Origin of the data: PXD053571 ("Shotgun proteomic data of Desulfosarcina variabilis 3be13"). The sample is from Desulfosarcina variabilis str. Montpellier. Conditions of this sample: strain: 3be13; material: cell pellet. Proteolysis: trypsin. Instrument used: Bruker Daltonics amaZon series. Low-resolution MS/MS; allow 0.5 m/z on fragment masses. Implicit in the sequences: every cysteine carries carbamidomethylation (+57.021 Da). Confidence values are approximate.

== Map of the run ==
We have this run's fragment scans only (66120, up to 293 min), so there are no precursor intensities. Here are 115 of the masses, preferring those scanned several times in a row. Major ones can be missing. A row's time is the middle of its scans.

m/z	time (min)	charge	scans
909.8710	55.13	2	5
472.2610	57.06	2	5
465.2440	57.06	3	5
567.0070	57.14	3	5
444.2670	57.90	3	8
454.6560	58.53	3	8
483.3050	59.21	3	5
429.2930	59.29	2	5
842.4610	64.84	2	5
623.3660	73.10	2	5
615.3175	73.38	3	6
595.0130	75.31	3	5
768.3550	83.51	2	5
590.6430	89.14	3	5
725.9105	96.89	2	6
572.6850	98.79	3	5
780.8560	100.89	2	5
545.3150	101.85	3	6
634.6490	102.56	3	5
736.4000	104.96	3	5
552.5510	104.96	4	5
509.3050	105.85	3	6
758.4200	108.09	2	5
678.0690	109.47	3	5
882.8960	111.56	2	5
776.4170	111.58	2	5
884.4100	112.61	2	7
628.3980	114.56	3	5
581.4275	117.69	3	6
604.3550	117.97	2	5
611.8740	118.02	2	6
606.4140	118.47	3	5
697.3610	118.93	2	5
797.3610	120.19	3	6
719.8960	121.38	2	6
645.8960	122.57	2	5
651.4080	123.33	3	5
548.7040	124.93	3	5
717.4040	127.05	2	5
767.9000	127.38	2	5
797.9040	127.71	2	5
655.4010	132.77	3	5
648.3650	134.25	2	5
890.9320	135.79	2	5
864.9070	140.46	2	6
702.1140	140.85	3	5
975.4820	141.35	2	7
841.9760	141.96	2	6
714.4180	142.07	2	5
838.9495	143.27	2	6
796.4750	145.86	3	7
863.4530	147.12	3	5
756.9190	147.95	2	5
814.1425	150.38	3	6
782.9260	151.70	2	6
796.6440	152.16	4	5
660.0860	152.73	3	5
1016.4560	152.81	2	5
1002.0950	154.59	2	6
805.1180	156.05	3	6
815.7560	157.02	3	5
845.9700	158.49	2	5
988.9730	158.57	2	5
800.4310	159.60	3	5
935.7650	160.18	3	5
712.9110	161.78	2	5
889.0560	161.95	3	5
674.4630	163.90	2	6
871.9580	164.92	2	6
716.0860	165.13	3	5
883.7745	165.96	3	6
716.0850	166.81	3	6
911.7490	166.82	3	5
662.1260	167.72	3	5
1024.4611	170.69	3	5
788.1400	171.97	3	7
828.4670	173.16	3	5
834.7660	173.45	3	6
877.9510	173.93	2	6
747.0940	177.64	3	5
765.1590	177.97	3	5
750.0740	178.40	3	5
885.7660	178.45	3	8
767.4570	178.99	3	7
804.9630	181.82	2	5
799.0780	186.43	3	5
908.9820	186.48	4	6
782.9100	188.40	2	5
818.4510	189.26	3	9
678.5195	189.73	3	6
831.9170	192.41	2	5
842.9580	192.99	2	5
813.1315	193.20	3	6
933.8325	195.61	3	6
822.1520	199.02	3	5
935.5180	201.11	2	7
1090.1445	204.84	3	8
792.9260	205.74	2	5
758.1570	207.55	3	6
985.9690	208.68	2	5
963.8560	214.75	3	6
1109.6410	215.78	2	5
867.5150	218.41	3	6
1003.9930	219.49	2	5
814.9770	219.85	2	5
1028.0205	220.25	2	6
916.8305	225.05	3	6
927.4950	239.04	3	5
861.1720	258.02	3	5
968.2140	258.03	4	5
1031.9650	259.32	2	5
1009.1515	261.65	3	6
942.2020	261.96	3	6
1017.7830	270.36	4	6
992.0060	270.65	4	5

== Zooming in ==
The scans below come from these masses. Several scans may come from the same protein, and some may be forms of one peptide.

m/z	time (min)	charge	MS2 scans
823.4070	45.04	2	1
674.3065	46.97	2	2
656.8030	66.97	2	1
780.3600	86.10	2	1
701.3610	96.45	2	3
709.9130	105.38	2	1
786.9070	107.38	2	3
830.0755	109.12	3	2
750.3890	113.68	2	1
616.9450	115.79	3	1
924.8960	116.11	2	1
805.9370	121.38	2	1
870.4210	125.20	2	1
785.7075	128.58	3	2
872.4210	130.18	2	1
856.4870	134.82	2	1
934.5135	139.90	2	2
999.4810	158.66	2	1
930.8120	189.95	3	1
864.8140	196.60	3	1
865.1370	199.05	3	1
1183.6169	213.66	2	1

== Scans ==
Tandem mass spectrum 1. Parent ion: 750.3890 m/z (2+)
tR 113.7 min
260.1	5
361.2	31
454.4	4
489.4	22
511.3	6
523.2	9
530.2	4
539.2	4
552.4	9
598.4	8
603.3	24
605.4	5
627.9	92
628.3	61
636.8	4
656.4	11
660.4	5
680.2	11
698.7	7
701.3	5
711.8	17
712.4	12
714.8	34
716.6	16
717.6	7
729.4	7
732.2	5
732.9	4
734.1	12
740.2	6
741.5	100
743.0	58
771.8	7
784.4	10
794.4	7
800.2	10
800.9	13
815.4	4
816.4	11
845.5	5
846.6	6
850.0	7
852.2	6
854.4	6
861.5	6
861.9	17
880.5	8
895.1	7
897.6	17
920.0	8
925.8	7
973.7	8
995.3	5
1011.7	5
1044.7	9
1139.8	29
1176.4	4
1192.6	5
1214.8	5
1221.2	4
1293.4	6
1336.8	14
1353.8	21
Likeliest peptide: MNPLAEQLNQTIK (50%) / MNPLAEQLNQTLK (50%)
Fragment annotation for the leading candidate:
- y2, 260.1
- y3, 361.2
- y4, 489.4
- y9++, 523.2
- y5, 603.3
- y11++, 627.9
- b6, 656.4
- y6, 716.6
- y6 M+1, 717.6
- parent-H2O++, 741.5
- b7, 784.4
- b8-NH3, 880.5
- b8, 897.6
- y8, 973.7
- b9, 1011.7
- y9, 1044.7
- b10 or y10-H2O, 1139.8
- b12-NH3, 1336.8
- b12, 1353.8

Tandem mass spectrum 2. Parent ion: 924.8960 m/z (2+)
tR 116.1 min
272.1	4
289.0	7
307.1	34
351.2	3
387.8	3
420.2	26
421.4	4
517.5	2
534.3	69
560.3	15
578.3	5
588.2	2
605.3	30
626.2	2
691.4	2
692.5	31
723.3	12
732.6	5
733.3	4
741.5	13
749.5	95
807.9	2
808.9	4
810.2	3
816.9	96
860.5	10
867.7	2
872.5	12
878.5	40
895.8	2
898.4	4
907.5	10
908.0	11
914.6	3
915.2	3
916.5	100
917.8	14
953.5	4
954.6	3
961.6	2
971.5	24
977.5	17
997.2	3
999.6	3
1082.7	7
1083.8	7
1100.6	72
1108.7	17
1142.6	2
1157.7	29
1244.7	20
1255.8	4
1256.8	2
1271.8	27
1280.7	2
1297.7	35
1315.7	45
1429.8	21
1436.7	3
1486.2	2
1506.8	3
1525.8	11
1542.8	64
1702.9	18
Likeliest peptide: DTPTYYMVEGSANICK (99%)
Fragment annotation:
- y3, 420.2
- y4-NH3, 517.5
- y4, 534.3
- b5-H2O, 560.3
- b5, 578.3
- y5, 605.3
- y6, 692.5
- b6-H2O, 723.3
- y7-NH3, 732.6
- b6, 741.5
- y7, 749.5
- y14++, 816.9
- y8-H2O, 860.5
- y15++, 867.7
- b7, 872.5
- y8, 878.5
- b8-H2O, 953.5
- b8, 971.5
- y9, 977.5
- b9-H2O, 1082.7
- b9, 1100.6
- y10, 1108.7
- b10, 1157.7
- b11, 1244.7
- y11, 1271.8
- b12-H2O, 1297.7
- b12, 1315.7
- b13, 1429.8
- b14-NH3, 1525.8
- b14, 1542.8
- b15, 1702.9

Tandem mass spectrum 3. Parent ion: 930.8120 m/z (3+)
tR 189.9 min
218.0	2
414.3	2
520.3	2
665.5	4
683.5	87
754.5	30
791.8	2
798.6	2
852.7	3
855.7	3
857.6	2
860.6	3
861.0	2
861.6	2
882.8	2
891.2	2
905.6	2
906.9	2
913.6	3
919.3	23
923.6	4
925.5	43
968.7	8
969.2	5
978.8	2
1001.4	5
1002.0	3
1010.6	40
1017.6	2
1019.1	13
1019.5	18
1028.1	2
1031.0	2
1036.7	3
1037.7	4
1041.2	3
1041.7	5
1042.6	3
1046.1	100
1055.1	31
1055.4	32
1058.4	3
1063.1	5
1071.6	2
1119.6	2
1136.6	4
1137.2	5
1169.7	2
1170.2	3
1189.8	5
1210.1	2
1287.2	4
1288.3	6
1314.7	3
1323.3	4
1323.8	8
Likeliest peptide: VTTAFFPVGESEVELLESTAPDGPVAK (90%)
Fragment annotation:
- y2, 218.0
- y4, 414.3
- b5, 520.3
- y7-H2O, 665.5
- y7, 683.5
- y8, 754.5
- y9, 855.7
- b16++, 860.6
- b18++, 968.7
- b19++, 1019.1
- y11, 1071.6

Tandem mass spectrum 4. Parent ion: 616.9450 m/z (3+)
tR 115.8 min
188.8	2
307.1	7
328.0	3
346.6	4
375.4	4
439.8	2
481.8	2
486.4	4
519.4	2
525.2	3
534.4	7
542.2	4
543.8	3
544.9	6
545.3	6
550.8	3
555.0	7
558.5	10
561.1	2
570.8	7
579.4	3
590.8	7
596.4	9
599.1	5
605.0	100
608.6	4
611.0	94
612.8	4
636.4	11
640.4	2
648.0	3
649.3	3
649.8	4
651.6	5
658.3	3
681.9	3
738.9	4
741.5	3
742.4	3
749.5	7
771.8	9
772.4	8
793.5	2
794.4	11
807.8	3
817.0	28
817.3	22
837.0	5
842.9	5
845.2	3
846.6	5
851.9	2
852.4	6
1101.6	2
The same neutral mass as scan 2, at another charge and at about the same time. Recurring here: that scan's b6, y4, y5, y7 and y14++.
Likeliest peptide: DTPTYYMVEGSANICK (99%)
Fragment annotation:
- y2, 307.1
- y8++, 439.8
- b8++, 486.4
- y4, 534.4
- b9++, 550.8
- y10++, 555.0
- b10++, 579.4
- y5, 605.0
- parent-H2O+++, 611.0
- y11++, 636.4
- b12++, 658.3
- b6, 741.5
- y7, 749.5
- b14++, 771.8
- y14++, 817.0
- b15++, 851.9

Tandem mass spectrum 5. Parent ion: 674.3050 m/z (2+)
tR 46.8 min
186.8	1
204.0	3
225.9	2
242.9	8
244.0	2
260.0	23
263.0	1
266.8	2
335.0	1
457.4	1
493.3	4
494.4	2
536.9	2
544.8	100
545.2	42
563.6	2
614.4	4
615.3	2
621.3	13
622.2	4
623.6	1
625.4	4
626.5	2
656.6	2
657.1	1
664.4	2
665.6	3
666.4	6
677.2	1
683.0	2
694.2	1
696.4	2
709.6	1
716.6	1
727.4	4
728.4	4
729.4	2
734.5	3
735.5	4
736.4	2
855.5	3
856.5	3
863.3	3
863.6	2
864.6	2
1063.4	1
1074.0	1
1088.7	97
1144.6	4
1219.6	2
Likeliest peptide: VCPQEIQCEGK (99%)
Fragment annotation:
- y2, 204.0
- b2, 260.0
- y4, 493.3
- y9++, 544.8
- b5, 614.4
- b5 M+1, 615.3
- y5, 621.3
- y5 M+1, 622.2
- b6, 727.4
- y6, 734.5
- b7, 855.5
- y7, 863.3
- y9, 1088.7
- b9, 1144.6

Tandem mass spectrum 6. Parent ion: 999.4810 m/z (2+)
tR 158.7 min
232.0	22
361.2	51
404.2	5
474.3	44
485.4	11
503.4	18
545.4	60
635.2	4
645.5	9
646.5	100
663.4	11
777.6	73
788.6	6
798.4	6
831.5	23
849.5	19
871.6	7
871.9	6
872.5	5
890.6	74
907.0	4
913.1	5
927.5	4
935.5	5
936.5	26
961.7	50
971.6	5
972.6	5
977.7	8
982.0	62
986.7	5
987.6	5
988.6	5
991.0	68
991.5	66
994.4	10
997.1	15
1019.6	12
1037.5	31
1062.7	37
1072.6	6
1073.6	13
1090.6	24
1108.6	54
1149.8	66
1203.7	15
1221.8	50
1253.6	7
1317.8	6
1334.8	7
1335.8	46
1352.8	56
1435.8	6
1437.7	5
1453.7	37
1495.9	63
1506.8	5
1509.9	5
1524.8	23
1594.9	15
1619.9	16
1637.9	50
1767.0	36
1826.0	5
Likeliest peptide: GAGAFVCGESTALMTALEGR (99%)
Fragment annotation:
- y3, 361.2
- y4, 474.3
- b6-H2O, 485.4
- b6, 503.4
- y5, 545.4
- b7-H2O, 645.5
- y6, 646.5
- b7, 663.4
- y7, 777.6
- b9-H2O, 831.5
- b9, 849.5
- y16++, 871.6
- y8, 890.6
- y17++, 907.0
- y18++, 935.5
- b10, 936.5
- y9, 961.7
- b11-H2O, 1019.6
- b11, 1037.5
- y10, 1062.7
- b12-H2O, 1090.6
- b12, 1108.6
- y11, 1149.8
- b13-H2O, 1203.7
- b13, 1221.8
- y13-H2O, 1317.8
- b14-H2O, 1334.8
- y13, 1335.8
- b14, 1352.8
- b15-H2O, 1435.8
- b15, 1453.7
- y14, 1495.9
- b16-H2O, 1506.8
- b16, 1524.8
- y15, 1594.9
- b17-H2O, 1619.9
- b17, 1637.9
- b18, 1767.0

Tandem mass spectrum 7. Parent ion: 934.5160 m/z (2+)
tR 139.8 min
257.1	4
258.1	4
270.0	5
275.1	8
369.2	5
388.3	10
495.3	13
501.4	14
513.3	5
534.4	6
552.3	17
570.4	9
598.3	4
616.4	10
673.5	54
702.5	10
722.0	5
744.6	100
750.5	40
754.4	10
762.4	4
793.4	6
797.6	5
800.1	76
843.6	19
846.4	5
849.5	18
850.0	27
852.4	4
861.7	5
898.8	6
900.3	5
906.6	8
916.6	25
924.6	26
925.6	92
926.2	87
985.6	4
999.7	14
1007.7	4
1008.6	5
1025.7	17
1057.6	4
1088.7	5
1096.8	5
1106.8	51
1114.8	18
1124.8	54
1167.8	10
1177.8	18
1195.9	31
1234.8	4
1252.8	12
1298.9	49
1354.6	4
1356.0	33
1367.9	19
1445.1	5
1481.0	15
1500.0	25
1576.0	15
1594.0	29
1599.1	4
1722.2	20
Likeliest peptide: VAVVGSGPSGLTVAGDLIQK (99%)
Fragment annotation:
- y3, 388.3
- b6-H2O, 495.3
- y4, 501.4
- b6, 513.3
- b7, 570.4
- y5, 616.4
- y6, 673.5
- y15++, 722.0
- y7, 744.6
- y16++, 750.5
- b9, 754.4
- b10-H2O, 793.4
- y17++, 800.1
- y8, 843.6
- y18++, 849.5
- b11-H2O, 906.6
- b11, 924.6
- parent-H2O++, 925.6
- b12-H2O, 1007.7
- b12, 1025.7
- y10, 1057.6
- b13-H2O, 1106.8
- y11, 1114.8
- b13, 1124.8
- a14, 1167.8
- b14-H2O, 1177.8
- b14, 1195.9
- b15-H2O, 1234.8
- b15, 1252.8
- y13, 1298.9
- y14, 1356.0
- b16, 1367.9
- b17, 1481.0
- y16, 1500.0
- b18-H2O, 1576.0
- b18, 1594.0
- y17, 1599.1
- b19, 1722.2

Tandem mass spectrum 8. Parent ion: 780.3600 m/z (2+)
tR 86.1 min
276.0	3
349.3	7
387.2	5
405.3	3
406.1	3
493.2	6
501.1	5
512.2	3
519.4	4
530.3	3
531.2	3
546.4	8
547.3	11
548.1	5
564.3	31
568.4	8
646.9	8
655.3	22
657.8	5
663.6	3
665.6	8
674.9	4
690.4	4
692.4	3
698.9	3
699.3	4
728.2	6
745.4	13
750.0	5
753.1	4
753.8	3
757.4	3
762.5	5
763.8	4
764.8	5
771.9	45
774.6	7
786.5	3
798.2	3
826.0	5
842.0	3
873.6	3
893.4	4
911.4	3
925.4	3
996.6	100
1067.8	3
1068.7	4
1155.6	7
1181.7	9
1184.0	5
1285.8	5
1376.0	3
Likeliest peptide: YSQNAPLSMYEEK (99%)
Fragment annotation:
- y3-H2O, 387.2
- y3, 405.3
- b4, 493.2
- b5-H2O, 546.4
- b5-NH3, 547.3
- b5-NH3 M+1, 548.1
- b5, 564.3
- y4, 568.4
- y11++, 655.3
- y12++, 698.9
- y5, 699.3
- b7-NH3, 757.4
- b7, 774.6
- y6, 786.5
- y8, 996.6
- b10, 1155.6
- y10, 1181.7

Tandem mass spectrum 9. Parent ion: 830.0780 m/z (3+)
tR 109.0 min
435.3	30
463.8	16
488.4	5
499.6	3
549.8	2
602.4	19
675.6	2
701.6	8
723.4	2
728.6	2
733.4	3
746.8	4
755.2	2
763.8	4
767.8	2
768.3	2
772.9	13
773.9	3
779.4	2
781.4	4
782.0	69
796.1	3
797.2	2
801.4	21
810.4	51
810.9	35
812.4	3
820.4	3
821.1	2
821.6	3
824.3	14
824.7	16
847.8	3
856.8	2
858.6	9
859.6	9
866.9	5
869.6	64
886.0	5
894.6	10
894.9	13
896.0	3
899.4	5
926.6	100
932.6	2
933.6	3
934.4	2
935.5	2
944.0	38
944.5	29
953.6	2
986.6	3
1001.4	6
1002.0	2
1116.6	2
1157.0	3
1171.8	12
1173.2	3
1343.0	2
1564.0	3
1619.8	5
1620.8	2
Likeliest peptide: AAVTGDTVGDPYKDTAGPAVNPMIK (90%)
Fragment annotation:
- y8++, 435.3
- y9++, 463.8
- y4, 488.4
- y10++, 499.6
- y5, 602.4
- y6, 701.6
- b16-H2O++, 772.9
- b16++, 782.0
- y15++ or b17-H2O++, 801.4
- b17++, 810.4
- parent-H2O+++, 824.3
- y8, 869.6
- b19++, 894.9
- y9, 926.6
- b20++, 944.0
- b21++, 1001.4
- b24++, 1171.8
- b17, 1619.8
- b17 M+1, 1620.8

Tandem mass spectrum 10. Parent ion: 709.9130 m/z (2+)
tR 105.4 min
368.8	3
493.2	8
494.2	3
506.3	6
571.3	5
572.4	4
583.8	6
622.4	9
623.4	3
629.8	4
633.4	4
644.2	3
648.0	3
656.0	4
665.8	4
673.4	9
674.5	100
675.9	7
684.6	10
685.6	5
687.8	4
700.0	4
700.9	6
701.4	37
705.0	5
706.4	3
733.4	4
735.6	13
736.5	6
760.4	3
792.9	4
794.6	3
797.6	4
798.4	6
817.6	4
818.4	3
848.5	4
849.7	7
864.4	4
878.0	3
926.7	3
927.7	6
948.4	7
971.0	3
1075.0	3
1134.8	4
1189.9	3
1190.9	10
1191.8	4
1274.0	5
Likeliest peptide: TKDLLILESQMK (99%)
Fragment annotation:
- y4, 493.2
- y4 M+1, 494.2
- b5, 571.3
- y5, 622.4
- y5 M+1, 623.4
- b6, 684.6
- b6 M+1, 685.6
- y6, 735.6
- y6 M+1, 736.5
- b7, 797.6
- y7, 848.5
- b8, 926.7
- y10, 1189.9

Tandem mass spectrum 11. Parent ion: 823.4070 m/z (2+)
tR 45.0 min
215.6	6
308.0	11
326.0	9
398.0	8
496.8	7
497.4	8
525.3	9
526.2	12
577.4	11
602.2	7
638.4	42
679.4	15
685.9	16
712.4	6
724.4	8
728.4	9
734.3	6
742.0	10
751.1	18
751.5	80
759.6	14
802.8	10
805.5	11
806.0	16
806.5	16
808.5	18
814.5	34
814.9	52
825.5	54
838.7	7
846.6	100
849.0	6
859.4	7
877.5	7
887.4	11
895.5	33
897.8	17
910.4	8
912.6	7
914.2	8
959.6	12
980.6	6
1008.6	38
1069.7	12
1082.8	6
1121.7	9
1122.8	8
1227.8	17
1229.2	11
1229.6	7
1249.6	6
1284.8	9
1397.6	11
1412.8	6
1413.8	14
Likeliest peptide: MGHAGAIISGSSGTGQSK (99%)
Fragment annotation:
- a6, 497.4
- b6, 525.3
- y6, 577.4
- b7, 638.4
- y8-NH3, 734.3
- y8 or b8, 751.5
- y9, 808.5
- parent-H2O++, 814.5
- b9, 838.7
- y10, 895.5
- y11, 1008.6
- b12, 1069.7
- y12, 1121.7
- b14, 1227.8
- y14, 1249.6
- b15, 1284.8
- b16, 1412.8

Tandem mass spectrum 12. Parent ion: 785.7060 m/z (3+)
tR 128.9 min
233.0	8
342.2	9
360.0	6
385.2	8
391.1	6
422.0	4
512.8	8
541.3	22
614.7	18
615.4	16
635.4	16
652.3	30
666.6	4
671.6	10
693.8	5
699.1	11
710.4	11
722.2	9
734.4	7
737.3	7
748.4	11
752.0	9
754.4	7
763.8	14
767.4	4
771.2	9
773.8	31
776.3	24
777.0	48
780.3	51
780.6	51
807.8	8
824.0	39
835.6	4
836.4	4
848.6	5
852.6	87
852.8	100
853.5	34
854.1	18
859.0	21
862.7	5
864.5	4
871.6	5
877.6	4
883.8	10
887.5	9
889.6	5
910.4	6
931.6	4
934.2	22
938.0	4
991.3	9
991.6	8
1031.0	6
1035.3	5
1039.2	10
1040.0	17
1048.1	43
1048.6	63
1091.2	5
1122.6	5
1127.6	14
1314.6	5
Likeliest peptide: IFNNYGSSMIFGHPQGPTTMR (99%)
Fragment annotation:
- a2, 233.0
- y9++, 512.8
- y10++, 541.3
- y11++, 614.7
- b5-NH3, 635.4
- b5, 652.3
- b12++, 666.6
- y12++, 671.6
- y19+++, 699.1
- y20+++, 748.4
- y14++, 780.6
- y15++, 824.0
- y16++, 852.8
- y8, 887.5
- y17++, 934.2
- y18++, 991.3
- y19-H2O++, 1039.2
- y19++, 1048.1
- b20++, 1091.2
- b10, 1127.6
- b12-NH3, 1314.6

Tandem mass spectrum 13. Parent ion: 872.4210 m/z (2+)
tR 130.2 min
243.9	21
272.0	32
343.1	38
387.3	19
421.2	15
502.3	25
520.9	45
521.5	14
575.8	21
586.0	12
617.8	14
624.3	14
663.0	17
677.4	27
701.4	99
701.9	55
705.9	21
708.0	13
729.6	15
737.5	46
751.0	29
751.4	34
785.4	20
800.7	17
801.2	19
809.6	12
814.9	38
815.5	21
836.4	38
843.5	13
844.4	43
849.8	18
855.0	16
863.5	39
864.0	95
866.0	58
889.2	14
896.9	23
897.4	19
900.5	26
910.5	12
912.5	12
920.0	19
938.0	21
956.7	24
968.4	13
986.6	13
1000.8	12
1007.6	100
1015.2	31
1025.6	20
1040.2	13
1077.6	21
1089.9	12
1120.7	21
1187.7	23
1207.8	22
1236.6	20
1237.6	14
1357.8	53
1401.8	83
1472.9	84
Likeliest peptide: DQVPIAIYDVQDDPR (99%)
Fragment annotation:
- b2, 243.9
- y2, 272.0
- b3, 343.1
- y3, 387.3
- y4, 502.3
- b6, 624.3
- y12++, 701.4
- y6, 729.6
- b7, 737.5
- y13++, 751.0
- y14++, 814.9
- y7, 844.4
- parent-H2O++, 863.5
- b8, 900.5
- y8, 1007.6
- y9, 1120.7
- b12, 1357.8
- y12, 1401.8
- b13, 1472.9

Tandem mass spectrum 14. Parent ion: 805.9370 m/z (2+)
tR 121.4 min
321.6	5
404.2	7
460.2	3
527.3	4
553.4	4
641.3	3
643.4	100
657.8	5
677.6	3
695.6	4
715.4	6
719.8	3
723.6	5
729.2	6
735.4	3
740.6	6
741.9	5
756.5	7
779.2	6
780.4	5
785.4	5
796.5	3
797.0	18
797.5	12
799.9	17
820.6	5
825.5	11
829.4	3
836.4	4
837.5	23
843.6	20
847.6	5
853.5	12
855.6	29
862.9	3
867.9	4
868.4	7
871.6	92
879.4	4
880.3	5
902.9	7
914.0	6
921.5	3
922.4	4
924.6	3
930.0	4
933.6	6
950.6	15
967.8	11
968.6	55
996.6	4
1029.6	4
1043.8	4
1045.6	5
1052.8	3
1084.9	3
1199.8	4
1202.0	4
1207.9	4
Likeliest peptide: AGIGLDNVDIPAATQR (99%)
Fragment annotation:
- y3, 404.2
- b6, 527.3
- y6, 643.4
- b8-NH3, 723.6
- b8, 740.6
- y7, 756.5
- parent-H2O++, 797.0
- b9-H2O, 837.5
- y8-H2O, 853.5
- b9, 855.6
- y8, 871.6
- b10-H2O, 950.6
- b10, 968.6
- y11, 1199.8

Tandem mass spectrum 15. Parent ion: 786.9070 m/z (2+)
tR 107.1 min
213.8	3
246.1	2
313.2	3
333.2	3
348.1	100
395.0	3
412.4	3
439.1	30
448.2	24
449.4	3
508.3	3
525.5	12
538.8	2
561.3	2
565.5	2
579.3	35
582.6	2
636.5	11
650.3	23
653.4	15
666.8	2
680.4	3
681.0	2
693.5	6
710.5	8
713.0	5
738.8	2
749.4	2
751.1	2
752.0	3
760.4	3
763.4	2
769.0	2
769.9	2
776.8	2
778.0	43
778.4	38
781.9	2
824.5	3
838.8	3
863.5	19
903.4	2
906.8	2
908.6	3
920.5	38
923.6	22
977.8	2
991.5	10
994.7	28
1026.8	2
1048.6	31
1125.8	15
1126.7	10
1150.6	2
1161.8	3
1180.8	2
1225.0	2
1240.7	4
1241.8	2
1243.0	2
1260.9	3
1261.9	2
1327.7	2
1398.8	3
Likeliest peptide: NVVVLGAGNVAMDSAR (99%)
Fragment annotation:
- b3, 313.2
- y3, 333.2
- b4, 412.4
- y4, 448.2
- b5-NH3, 508.3
- b5, 525.5
- b6-NH3, 565.5
- y5, 579.3
- b7-NH3, 636.5
- y6, 650.3
- b7, 653.4
- y14++, 680.4
- b8-NH3, 693.5
- b8, 710.5
- y7, 749.4
- parent-H2O++, 778.0
- b9, 824.5
- y8, 863.5
- y9, 920.5
- b10, 923.6
- y10, 991.5
- b11, 994.7
- y11, 1048.6
- b12, 1125.8
- b12 M+1, 1126.7
- y12, 1161.8
- b13, 1240.7
- b13 M+1, 1241.8
- b14, 1327.7
- b15, 1398.8

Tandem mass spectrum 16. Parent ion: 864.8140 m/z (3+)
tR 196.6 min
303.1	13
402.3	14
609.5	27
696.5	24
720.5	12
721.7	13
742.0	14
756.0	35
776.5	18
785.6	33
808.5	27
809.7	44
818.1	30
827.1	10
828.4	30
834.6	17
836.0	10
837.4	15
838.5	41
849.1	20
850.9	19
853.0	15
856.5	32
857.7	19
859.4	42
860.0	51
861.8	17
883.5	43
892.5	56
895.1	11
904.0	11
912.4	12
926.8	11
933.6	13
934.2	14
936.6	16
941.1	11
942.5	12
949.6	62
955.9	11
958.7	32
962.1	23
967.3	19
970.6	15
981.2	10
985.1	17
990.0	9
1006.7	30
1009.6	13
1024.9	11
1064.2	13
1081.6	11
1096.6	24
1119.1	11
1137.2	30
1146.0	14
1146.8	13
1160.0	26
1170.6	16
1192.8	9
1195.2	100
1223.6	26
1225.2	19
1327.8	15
Likeliest peptide: IPLTMADTDPDKGTITIIYMVVGK (85%) / something unlisted (15%)
Fragment annotation:
- y4, 402.3
- b6-H2O, 609.5
- y6, 696.5
- b15-H2O++, 776.5
- b15++, 785.6
- y7, 809.7
- y15++, 818.1
- b16++, 836.0
- b17++, 892.5
- b9, 958.7
- b21++, 1146.0
- b11, 1170.6
- b22++, 1195.2
- b23++, 1223.6

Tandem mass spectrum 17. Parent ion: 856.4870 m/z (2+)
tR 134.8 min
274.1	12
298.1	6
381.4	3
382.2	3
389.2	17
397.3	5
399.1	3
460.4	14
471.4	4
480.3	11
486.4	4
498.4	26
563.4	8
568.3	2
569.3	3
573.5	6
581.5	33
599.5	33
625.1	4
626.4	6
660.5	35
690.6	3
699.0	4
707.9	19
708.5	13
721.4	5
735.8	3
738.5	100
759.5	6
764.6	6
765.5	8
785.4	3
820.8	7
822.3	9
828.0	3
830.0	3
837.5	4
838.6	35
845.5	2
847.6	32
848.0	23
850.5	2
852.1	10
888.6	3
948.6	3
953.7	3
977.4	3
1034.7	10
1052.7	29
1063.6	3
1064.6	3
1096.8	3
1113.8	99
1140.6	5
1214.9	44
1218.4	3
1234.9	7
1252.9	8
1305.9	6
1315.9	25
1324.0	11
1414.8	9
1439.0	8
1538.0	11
Likeliest peptide: AIIVTTPQEVSLADVR (99%)
Fragment annotation:
- y3, 389.2
- b4, 397.3
- y4, 460.4
- b5-H2O, 480.3
- b5, 498.4
- y5, 573.5
- b6-H2O, 581.5
- b6, 599.5
- y6, 660.5
- y13-H2O++, 699.0
- y13++, 707.9
- y7, 759.5
- y14++, 764.6
- parent-H2O++, 847.6
- y8, 888.6
- b9, 953.7
- b10-H2O, 1034.7
- b10, 1052.7
- y10, 1113.8
- y11, 1214.9
- b12-H2O, 1234.9
- b12, 1252.9
- b13-H2O, 1305.9
- y12, 1315.9
- b13, 1324.0
- y13, 1414.8
- b14, 1439.0
- b15, 1538.0

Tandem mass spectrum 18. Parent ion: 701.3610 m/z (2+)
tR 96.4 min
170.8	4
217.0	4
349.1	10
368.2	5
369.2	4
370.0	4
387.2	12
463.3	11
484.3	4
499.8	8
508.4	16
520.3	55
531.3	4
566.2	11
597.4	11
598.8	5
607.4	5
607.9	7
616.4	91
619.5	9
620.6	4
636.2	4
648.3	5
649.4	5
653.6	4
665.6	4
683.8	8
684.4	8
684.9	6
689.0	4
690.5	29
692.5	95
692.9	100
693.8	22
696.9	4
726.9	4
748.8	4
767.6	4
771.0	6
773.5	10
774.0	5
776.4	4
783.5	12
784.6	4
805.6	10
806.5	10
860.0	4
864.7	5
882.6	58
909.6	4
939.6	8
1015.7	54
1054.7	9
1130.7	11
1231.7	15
Likeliest peptide: AVTDPLDAVGNTTK (99%)
Fragment annotation:
- y3, 349.1
- b4, 387.2
- y4, 463.3
- b5, 484.3
- y10++, 508.4
- y5, 520.3
- y11++, 566.2
- b6, 597.4
- y12-H2O++, 607.4
- y12++, 616.4
- y6, 619.5
- y6 M+1, 620.6
- a7, 684.4
- y7, 690.5
- parent-H2O++, 692.5
- b8, 783.5
- b8 M+1, 784.6
- y8, 805.6
- b9-H2O, 864.7
- b9, 882.6
- b10, 939.6
- y10, 1015.7
- y11, 1130.7
- y12, 1231.7

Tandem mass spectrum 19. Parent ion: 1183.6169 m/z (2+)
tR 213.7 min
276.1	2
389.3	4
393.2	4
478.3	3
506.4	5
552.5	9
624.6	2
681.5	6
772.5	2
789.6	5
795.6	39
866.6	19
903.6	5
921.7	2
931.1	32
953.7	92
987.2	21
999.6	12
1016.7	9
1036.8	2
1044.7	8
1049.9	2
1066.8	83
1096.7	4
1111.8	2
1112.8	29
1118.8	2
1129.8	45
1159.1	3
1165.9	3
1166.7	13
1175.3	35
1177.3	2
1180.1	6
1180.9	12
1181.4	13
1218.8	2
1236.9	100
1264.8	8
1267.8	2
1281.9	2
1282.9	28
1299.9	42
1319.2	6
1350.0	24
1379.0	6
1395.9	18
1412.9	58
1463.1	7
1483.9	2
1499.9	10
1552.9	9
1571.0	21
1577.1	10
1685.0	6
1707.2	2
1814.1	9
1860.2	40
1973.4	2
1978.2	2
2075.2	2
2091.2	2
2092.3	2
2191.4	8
Likeliest peptide: FMNLPGENLIGILSANEYLTR with an M+1 precursor (99%)
Fragment annotation:
- y3, 389.3
- b3, 393.2
- a4, 478.3
- b4, 506.4
- y4, 552.5
- y5, 681.5
- b7-NH3, 772.5
- b7, 789.6
- y6, 795.6
- y7, 866.6
- b8, 903.6
- y8, 953.7
- y18++, 987.2
- b9-NH3, 999.6
- b9, 1016.7
- y9, 1066.8
- b10-H2O, 1111.8
- b10-NH3, 1112.8
- b10, 1129.8
- y11-H2O, 1218.8
- y11, 1236.9
- b12-H2O, 1281.9
- b12-NH3, 1282.9
- b12, 1299.9
- y12, 1350.0
- b13-NH3, 1395.9
- b13, 1412.9
- y13, 1463.1
- b14, 1499.9
- b15-H2O, 1552.9
- b15, 1571.0
- y14, 1577.1
- b16, 1685.0
- b17, 1814.1
- y17, 1860.2
- y18, 1973.4
- b20, 2191.4

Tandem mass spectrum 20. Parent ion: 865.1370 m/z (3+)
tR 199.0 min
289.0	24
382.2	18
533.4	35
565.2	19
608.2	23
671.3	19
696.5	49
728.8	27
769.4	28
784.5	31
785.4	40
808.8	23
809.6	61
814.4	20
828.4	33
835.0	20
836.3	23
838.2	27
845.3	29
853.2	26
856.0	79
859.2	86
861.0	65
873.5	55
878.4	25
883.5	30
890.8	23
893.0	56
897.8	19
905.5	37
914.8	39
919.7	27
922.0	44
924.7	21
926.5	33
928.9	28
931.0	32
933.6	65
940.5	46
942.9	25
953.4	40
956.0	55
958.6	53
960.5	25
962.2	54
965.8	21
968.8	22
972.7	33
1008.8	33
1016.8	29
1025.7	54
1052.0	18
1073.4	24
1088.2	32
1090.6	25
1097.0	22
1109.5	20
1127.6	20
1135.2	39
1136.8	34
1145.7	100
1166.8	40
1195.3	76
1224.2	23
Likeliest peptide: IPLTMADTDPDKGTITIIYMVVGK with an M+1 precursor (99%)
Fragment annotation:
- y5, 533.4
- y6, 696.5
- y14++, 769.4
- b15++, 785.4
- y7, 809.6
- b16++, 836.3
- parent-H2O+++, 859.2
- y17++, 926.5
- b9, 958.6
- y21++, 1135.2
- y10, 1136.8
- b21++, 1145.7
- b22++, 1195.3

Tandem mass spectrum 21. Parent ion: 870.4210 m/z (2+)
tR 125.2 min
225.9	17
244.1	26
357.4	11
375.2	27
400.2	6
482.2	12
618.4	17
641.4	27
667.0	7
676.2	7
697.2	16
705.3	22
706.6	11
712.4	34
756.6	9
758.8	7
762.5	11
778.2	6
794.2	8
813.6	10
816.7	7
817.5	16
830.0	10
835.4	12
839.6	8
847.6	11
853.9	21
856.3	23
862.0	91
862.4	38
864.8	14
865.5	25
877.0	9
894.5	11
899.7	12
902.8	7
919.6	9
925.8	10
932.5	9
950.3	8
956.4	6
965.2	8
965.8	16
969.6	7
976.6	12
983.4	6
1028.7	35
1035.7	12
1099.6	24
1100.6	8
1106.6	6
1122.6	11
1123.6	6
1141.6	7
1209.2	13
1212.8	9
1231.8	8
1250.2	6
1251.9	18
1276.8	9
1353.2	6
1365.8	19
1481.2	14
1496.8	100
Likeliest peptide: IVSDIIAYCSENMPK (98%)
Fragment annotation:
- y2, 244.1
- y3-H2O, 357.4
- y3, 375.2
- y5, 618.4
- b6, 641.4
- y6, 705.3
- b7, 712.4
- a8 or y7-H2O, 847.6
- y7, 865.5
- y8, 1028.7
- b9, 1035.7
- y9, 1099.6
- y9 M+1, 1100.6
- b10, 1122.6
- b10 M+1, 1123.6
- y10, 1212.8
- b11, 1251.9
- b12, 1365.8
- b13, 1496.8

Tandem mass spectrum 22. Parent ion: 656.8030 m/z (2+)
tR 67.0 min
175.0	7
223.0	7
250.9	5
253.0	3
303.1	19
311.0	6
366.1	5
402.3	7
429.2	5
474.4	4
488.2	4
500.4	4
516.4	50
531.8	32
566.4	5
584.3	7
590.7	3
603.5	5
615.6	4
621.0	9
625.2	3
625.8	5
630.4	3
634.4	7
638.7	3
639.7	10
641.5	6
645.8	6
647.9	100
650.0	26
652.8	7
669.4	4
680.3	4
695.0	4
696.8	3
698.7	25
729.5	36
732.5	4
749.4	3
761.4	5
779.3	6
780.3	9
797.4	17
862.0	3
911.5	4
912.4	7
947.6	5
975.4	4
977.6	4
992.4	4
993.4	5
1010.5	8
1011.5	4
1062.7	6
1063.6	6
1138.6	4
Likeliest peptide: SYDSMNVNVQR (99%)
Fragment annotation:
- y2, 303.1
- b3, 366.1
- y3, 402.3
- y8++, 474.4
- y4, 516.4
- y9++, 531.8
- b5-H2O, 566.4
- b5, 584.3
- parent-H2O++, 647.9
- b6-H2O, 680.3
- y6, 729.5
- b7-H2O, 779.3
- b7-NH3, 780.3
- b7, 797.4
- b8, 911.5
- y8, 947.6
- b9-NH3, 993.4
- b9, 1010.5
- b9 M+1, 1011.5
- y9, 1062.7
- b10, 1138.6

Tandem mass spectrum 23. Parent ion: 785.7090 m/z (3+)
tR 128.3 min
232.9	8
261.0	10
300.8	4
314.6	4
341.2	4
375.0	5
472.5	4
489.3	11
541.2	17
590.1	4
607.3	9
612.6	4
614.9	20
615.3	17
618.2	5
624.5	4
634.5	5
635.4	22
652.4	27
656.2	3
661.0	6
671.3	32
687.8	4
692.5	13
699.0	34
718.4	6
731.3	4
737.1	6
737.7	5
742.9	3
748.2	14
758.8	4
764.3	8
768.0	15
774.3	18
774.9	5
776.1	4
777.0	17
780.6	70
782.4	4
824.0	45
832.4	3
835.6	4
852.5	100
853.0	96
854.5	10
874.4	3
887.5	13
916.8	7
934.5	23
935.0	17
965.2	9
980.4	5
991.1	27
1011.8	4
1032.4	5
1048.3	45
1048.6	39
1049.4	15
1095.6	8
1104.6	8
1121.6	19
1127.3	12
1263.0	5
The same precursor as scan 12. Shared peaks include that scan's y12++, y14++, y15++, y16++, y18++, y19++, y19+++ and y20+++.
Likeliest peptide: IFNNYGSSMIFGHPQGPTTMR (99%)
Fragment annotation:
- b4, 489.3
- y10++, 541.2
- y11++, 614.9
- b5-NH3, 635.4
- b5, 652.4
- y12++, 671.3
- b6-NH3, 692.5
- y19+++, 699.0
- y13++, 737.1
- y20+++, 748.2
- b14-H2O++, 774.3
- y14++, 780.6
- y15++, 824.0
- y16++, 852.5
- y8, 887.5
- y18++, 991.1
- y19++, 1048.3
- y20++, 1121.6

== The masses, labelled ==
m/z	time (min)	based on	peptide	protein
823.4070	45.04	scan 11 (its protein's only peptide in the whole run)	MGHAGAIISGSSGTGQSK	sucD (rests on one peptide)
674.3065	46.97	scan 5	VCPQEIQCEGK	Glutamate synthase (NADPH), homotetrameric (A0A5K7Z8T4)
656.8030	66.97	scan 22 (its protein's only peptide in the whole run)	SYDSMNVNVQR	Type I restriction enzyme R protein N-terminal domain-containing protein (A0A5K7ZVU9) (rests on one peptide)
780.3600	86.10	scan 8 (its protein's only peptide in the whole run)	YSQNAPLSMYEEK	Fumarate hydratase class I (A0A5K7ZRU1) (rests on one peptide)
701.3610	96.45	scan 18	AVTDPLDAVGNTTK	hppA
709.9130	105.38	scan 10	TKDLLILESQMK	Ferredoxin-NADP+ reductase subunit alpha (A0A5K7Z283)
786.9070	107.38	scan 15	NVVVLGAGNVAMDSAR	Glutamate synthase (NADPH), homotetrameric (A0A5K7Z8T4)
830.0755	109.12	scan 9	AAVTGDTVGDPYKDTAGPAVNPMIK	hppA
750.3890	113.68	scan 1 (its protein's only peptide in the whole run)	MNPLAEQLNQTIK (I or L uncertain)	Aminotransferase class I/classII large domain-containing protein (A0A5K7ZHZ3) (rests on one peptide)
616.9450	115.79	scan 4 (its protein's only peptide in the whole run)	DTPTYYMVEGSANICK	acdB (rests on one peptide)
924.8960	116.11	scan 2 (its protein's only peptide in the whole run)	DTPTYYMVEGSANICK	acdB (rests on one peptide)
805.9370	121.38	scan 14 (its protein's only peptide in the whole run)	AGIGLDNVDIPAATQR	D-3-phosphoglycerate dehydrogenase (A0A5K7ZZ24) (rests on one peptide)
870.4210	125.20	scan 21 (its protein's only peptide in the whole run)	IVSDIIAYCSENMPK	methylmalonyl-CoA mutase (A0A5K7ZCX0) (rests on one peptide)
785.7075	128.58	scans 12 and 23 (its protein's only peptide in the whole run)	IFNNYGSSMIFGHPQGPTTMR	Acetyl-CoA acetyltransferase (A0A5K7ZY13) (rests on one peptide)
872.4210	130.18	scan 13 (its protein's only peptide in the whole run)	DQVPIAIYDVQDDPR	GAF domain-containing protein (A0A5K7ZXH0) (rests on one peptide)
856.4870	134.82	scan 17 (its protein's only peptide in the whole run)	AIIVTTPQEVSLADVR	Iron-sulfur cluster carrier protein (A0A5K7ZMA1) (rests on one peptide)
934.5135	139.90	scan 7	VAVVGSGPSGLTVAGDLIQK	Glutamate synthase (NADPH), homotetrameric (A0A5K7Z8T4)
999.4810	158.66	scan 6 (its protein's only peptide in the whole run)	GAGAFVCGESTALMTALEGR	NADH-quinone oxidoreductase subunit F (A0A5K8A0T3) (rests on one peptide)
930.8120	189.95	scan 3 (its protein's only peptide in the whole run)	VTTAFFPVGESEVELLESTAPDGPVAK	Methylmalonyl-CoA epimerase (A0A5K7Z8S0) (rests on one peptide)
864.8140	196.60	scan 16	IPLTMADTDPDKGTITIIYMVVGK	Ferredoxin-NADP+ reductase subunit alpha (A0A5K7Z283)
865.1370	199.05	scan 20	IPLTMADTDPDKGTITIIYMVVGK with an M+1 precursor	Ferredoxin-NADP+ reductase subunit alpha (A0A5K7Z283)
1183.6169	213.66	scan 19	FMNLPGENLIGILSANEYLTR with an M+1 precursor	Glutamate synthase (NADPH), homotetrameric (A0A5K7Z8T4)

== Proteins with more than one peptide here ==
- Scans 5, 7, 15 and 19: 4 peptides of Glutamate synthase (NADPH), homotetrameric (DSCW_35280, A0A5K7Z8T4, Desulfosarcina widdelii). These scans cover residues 97-107, 149-168, 247-267 and 288-303 of its 470 residues.
- Scans 9 and 18: 2 peptides of K(+)-insensitive pyrophosphate-energized proton pump (hppA, A0A5K7ZZ76, Desulfosarcina ovata). These scans cover residues 398-411 and 593-617 of its 631 residues.
- Scans 10, 16 and 20: 2 peptides of Ferredoxin-NADP+ reductase subunit alpha (DSCW_35290, A0A5K7Z283, Desulfosarcina widdelii). These scans cover residues 46-69 and 136-147 of its 278 residues.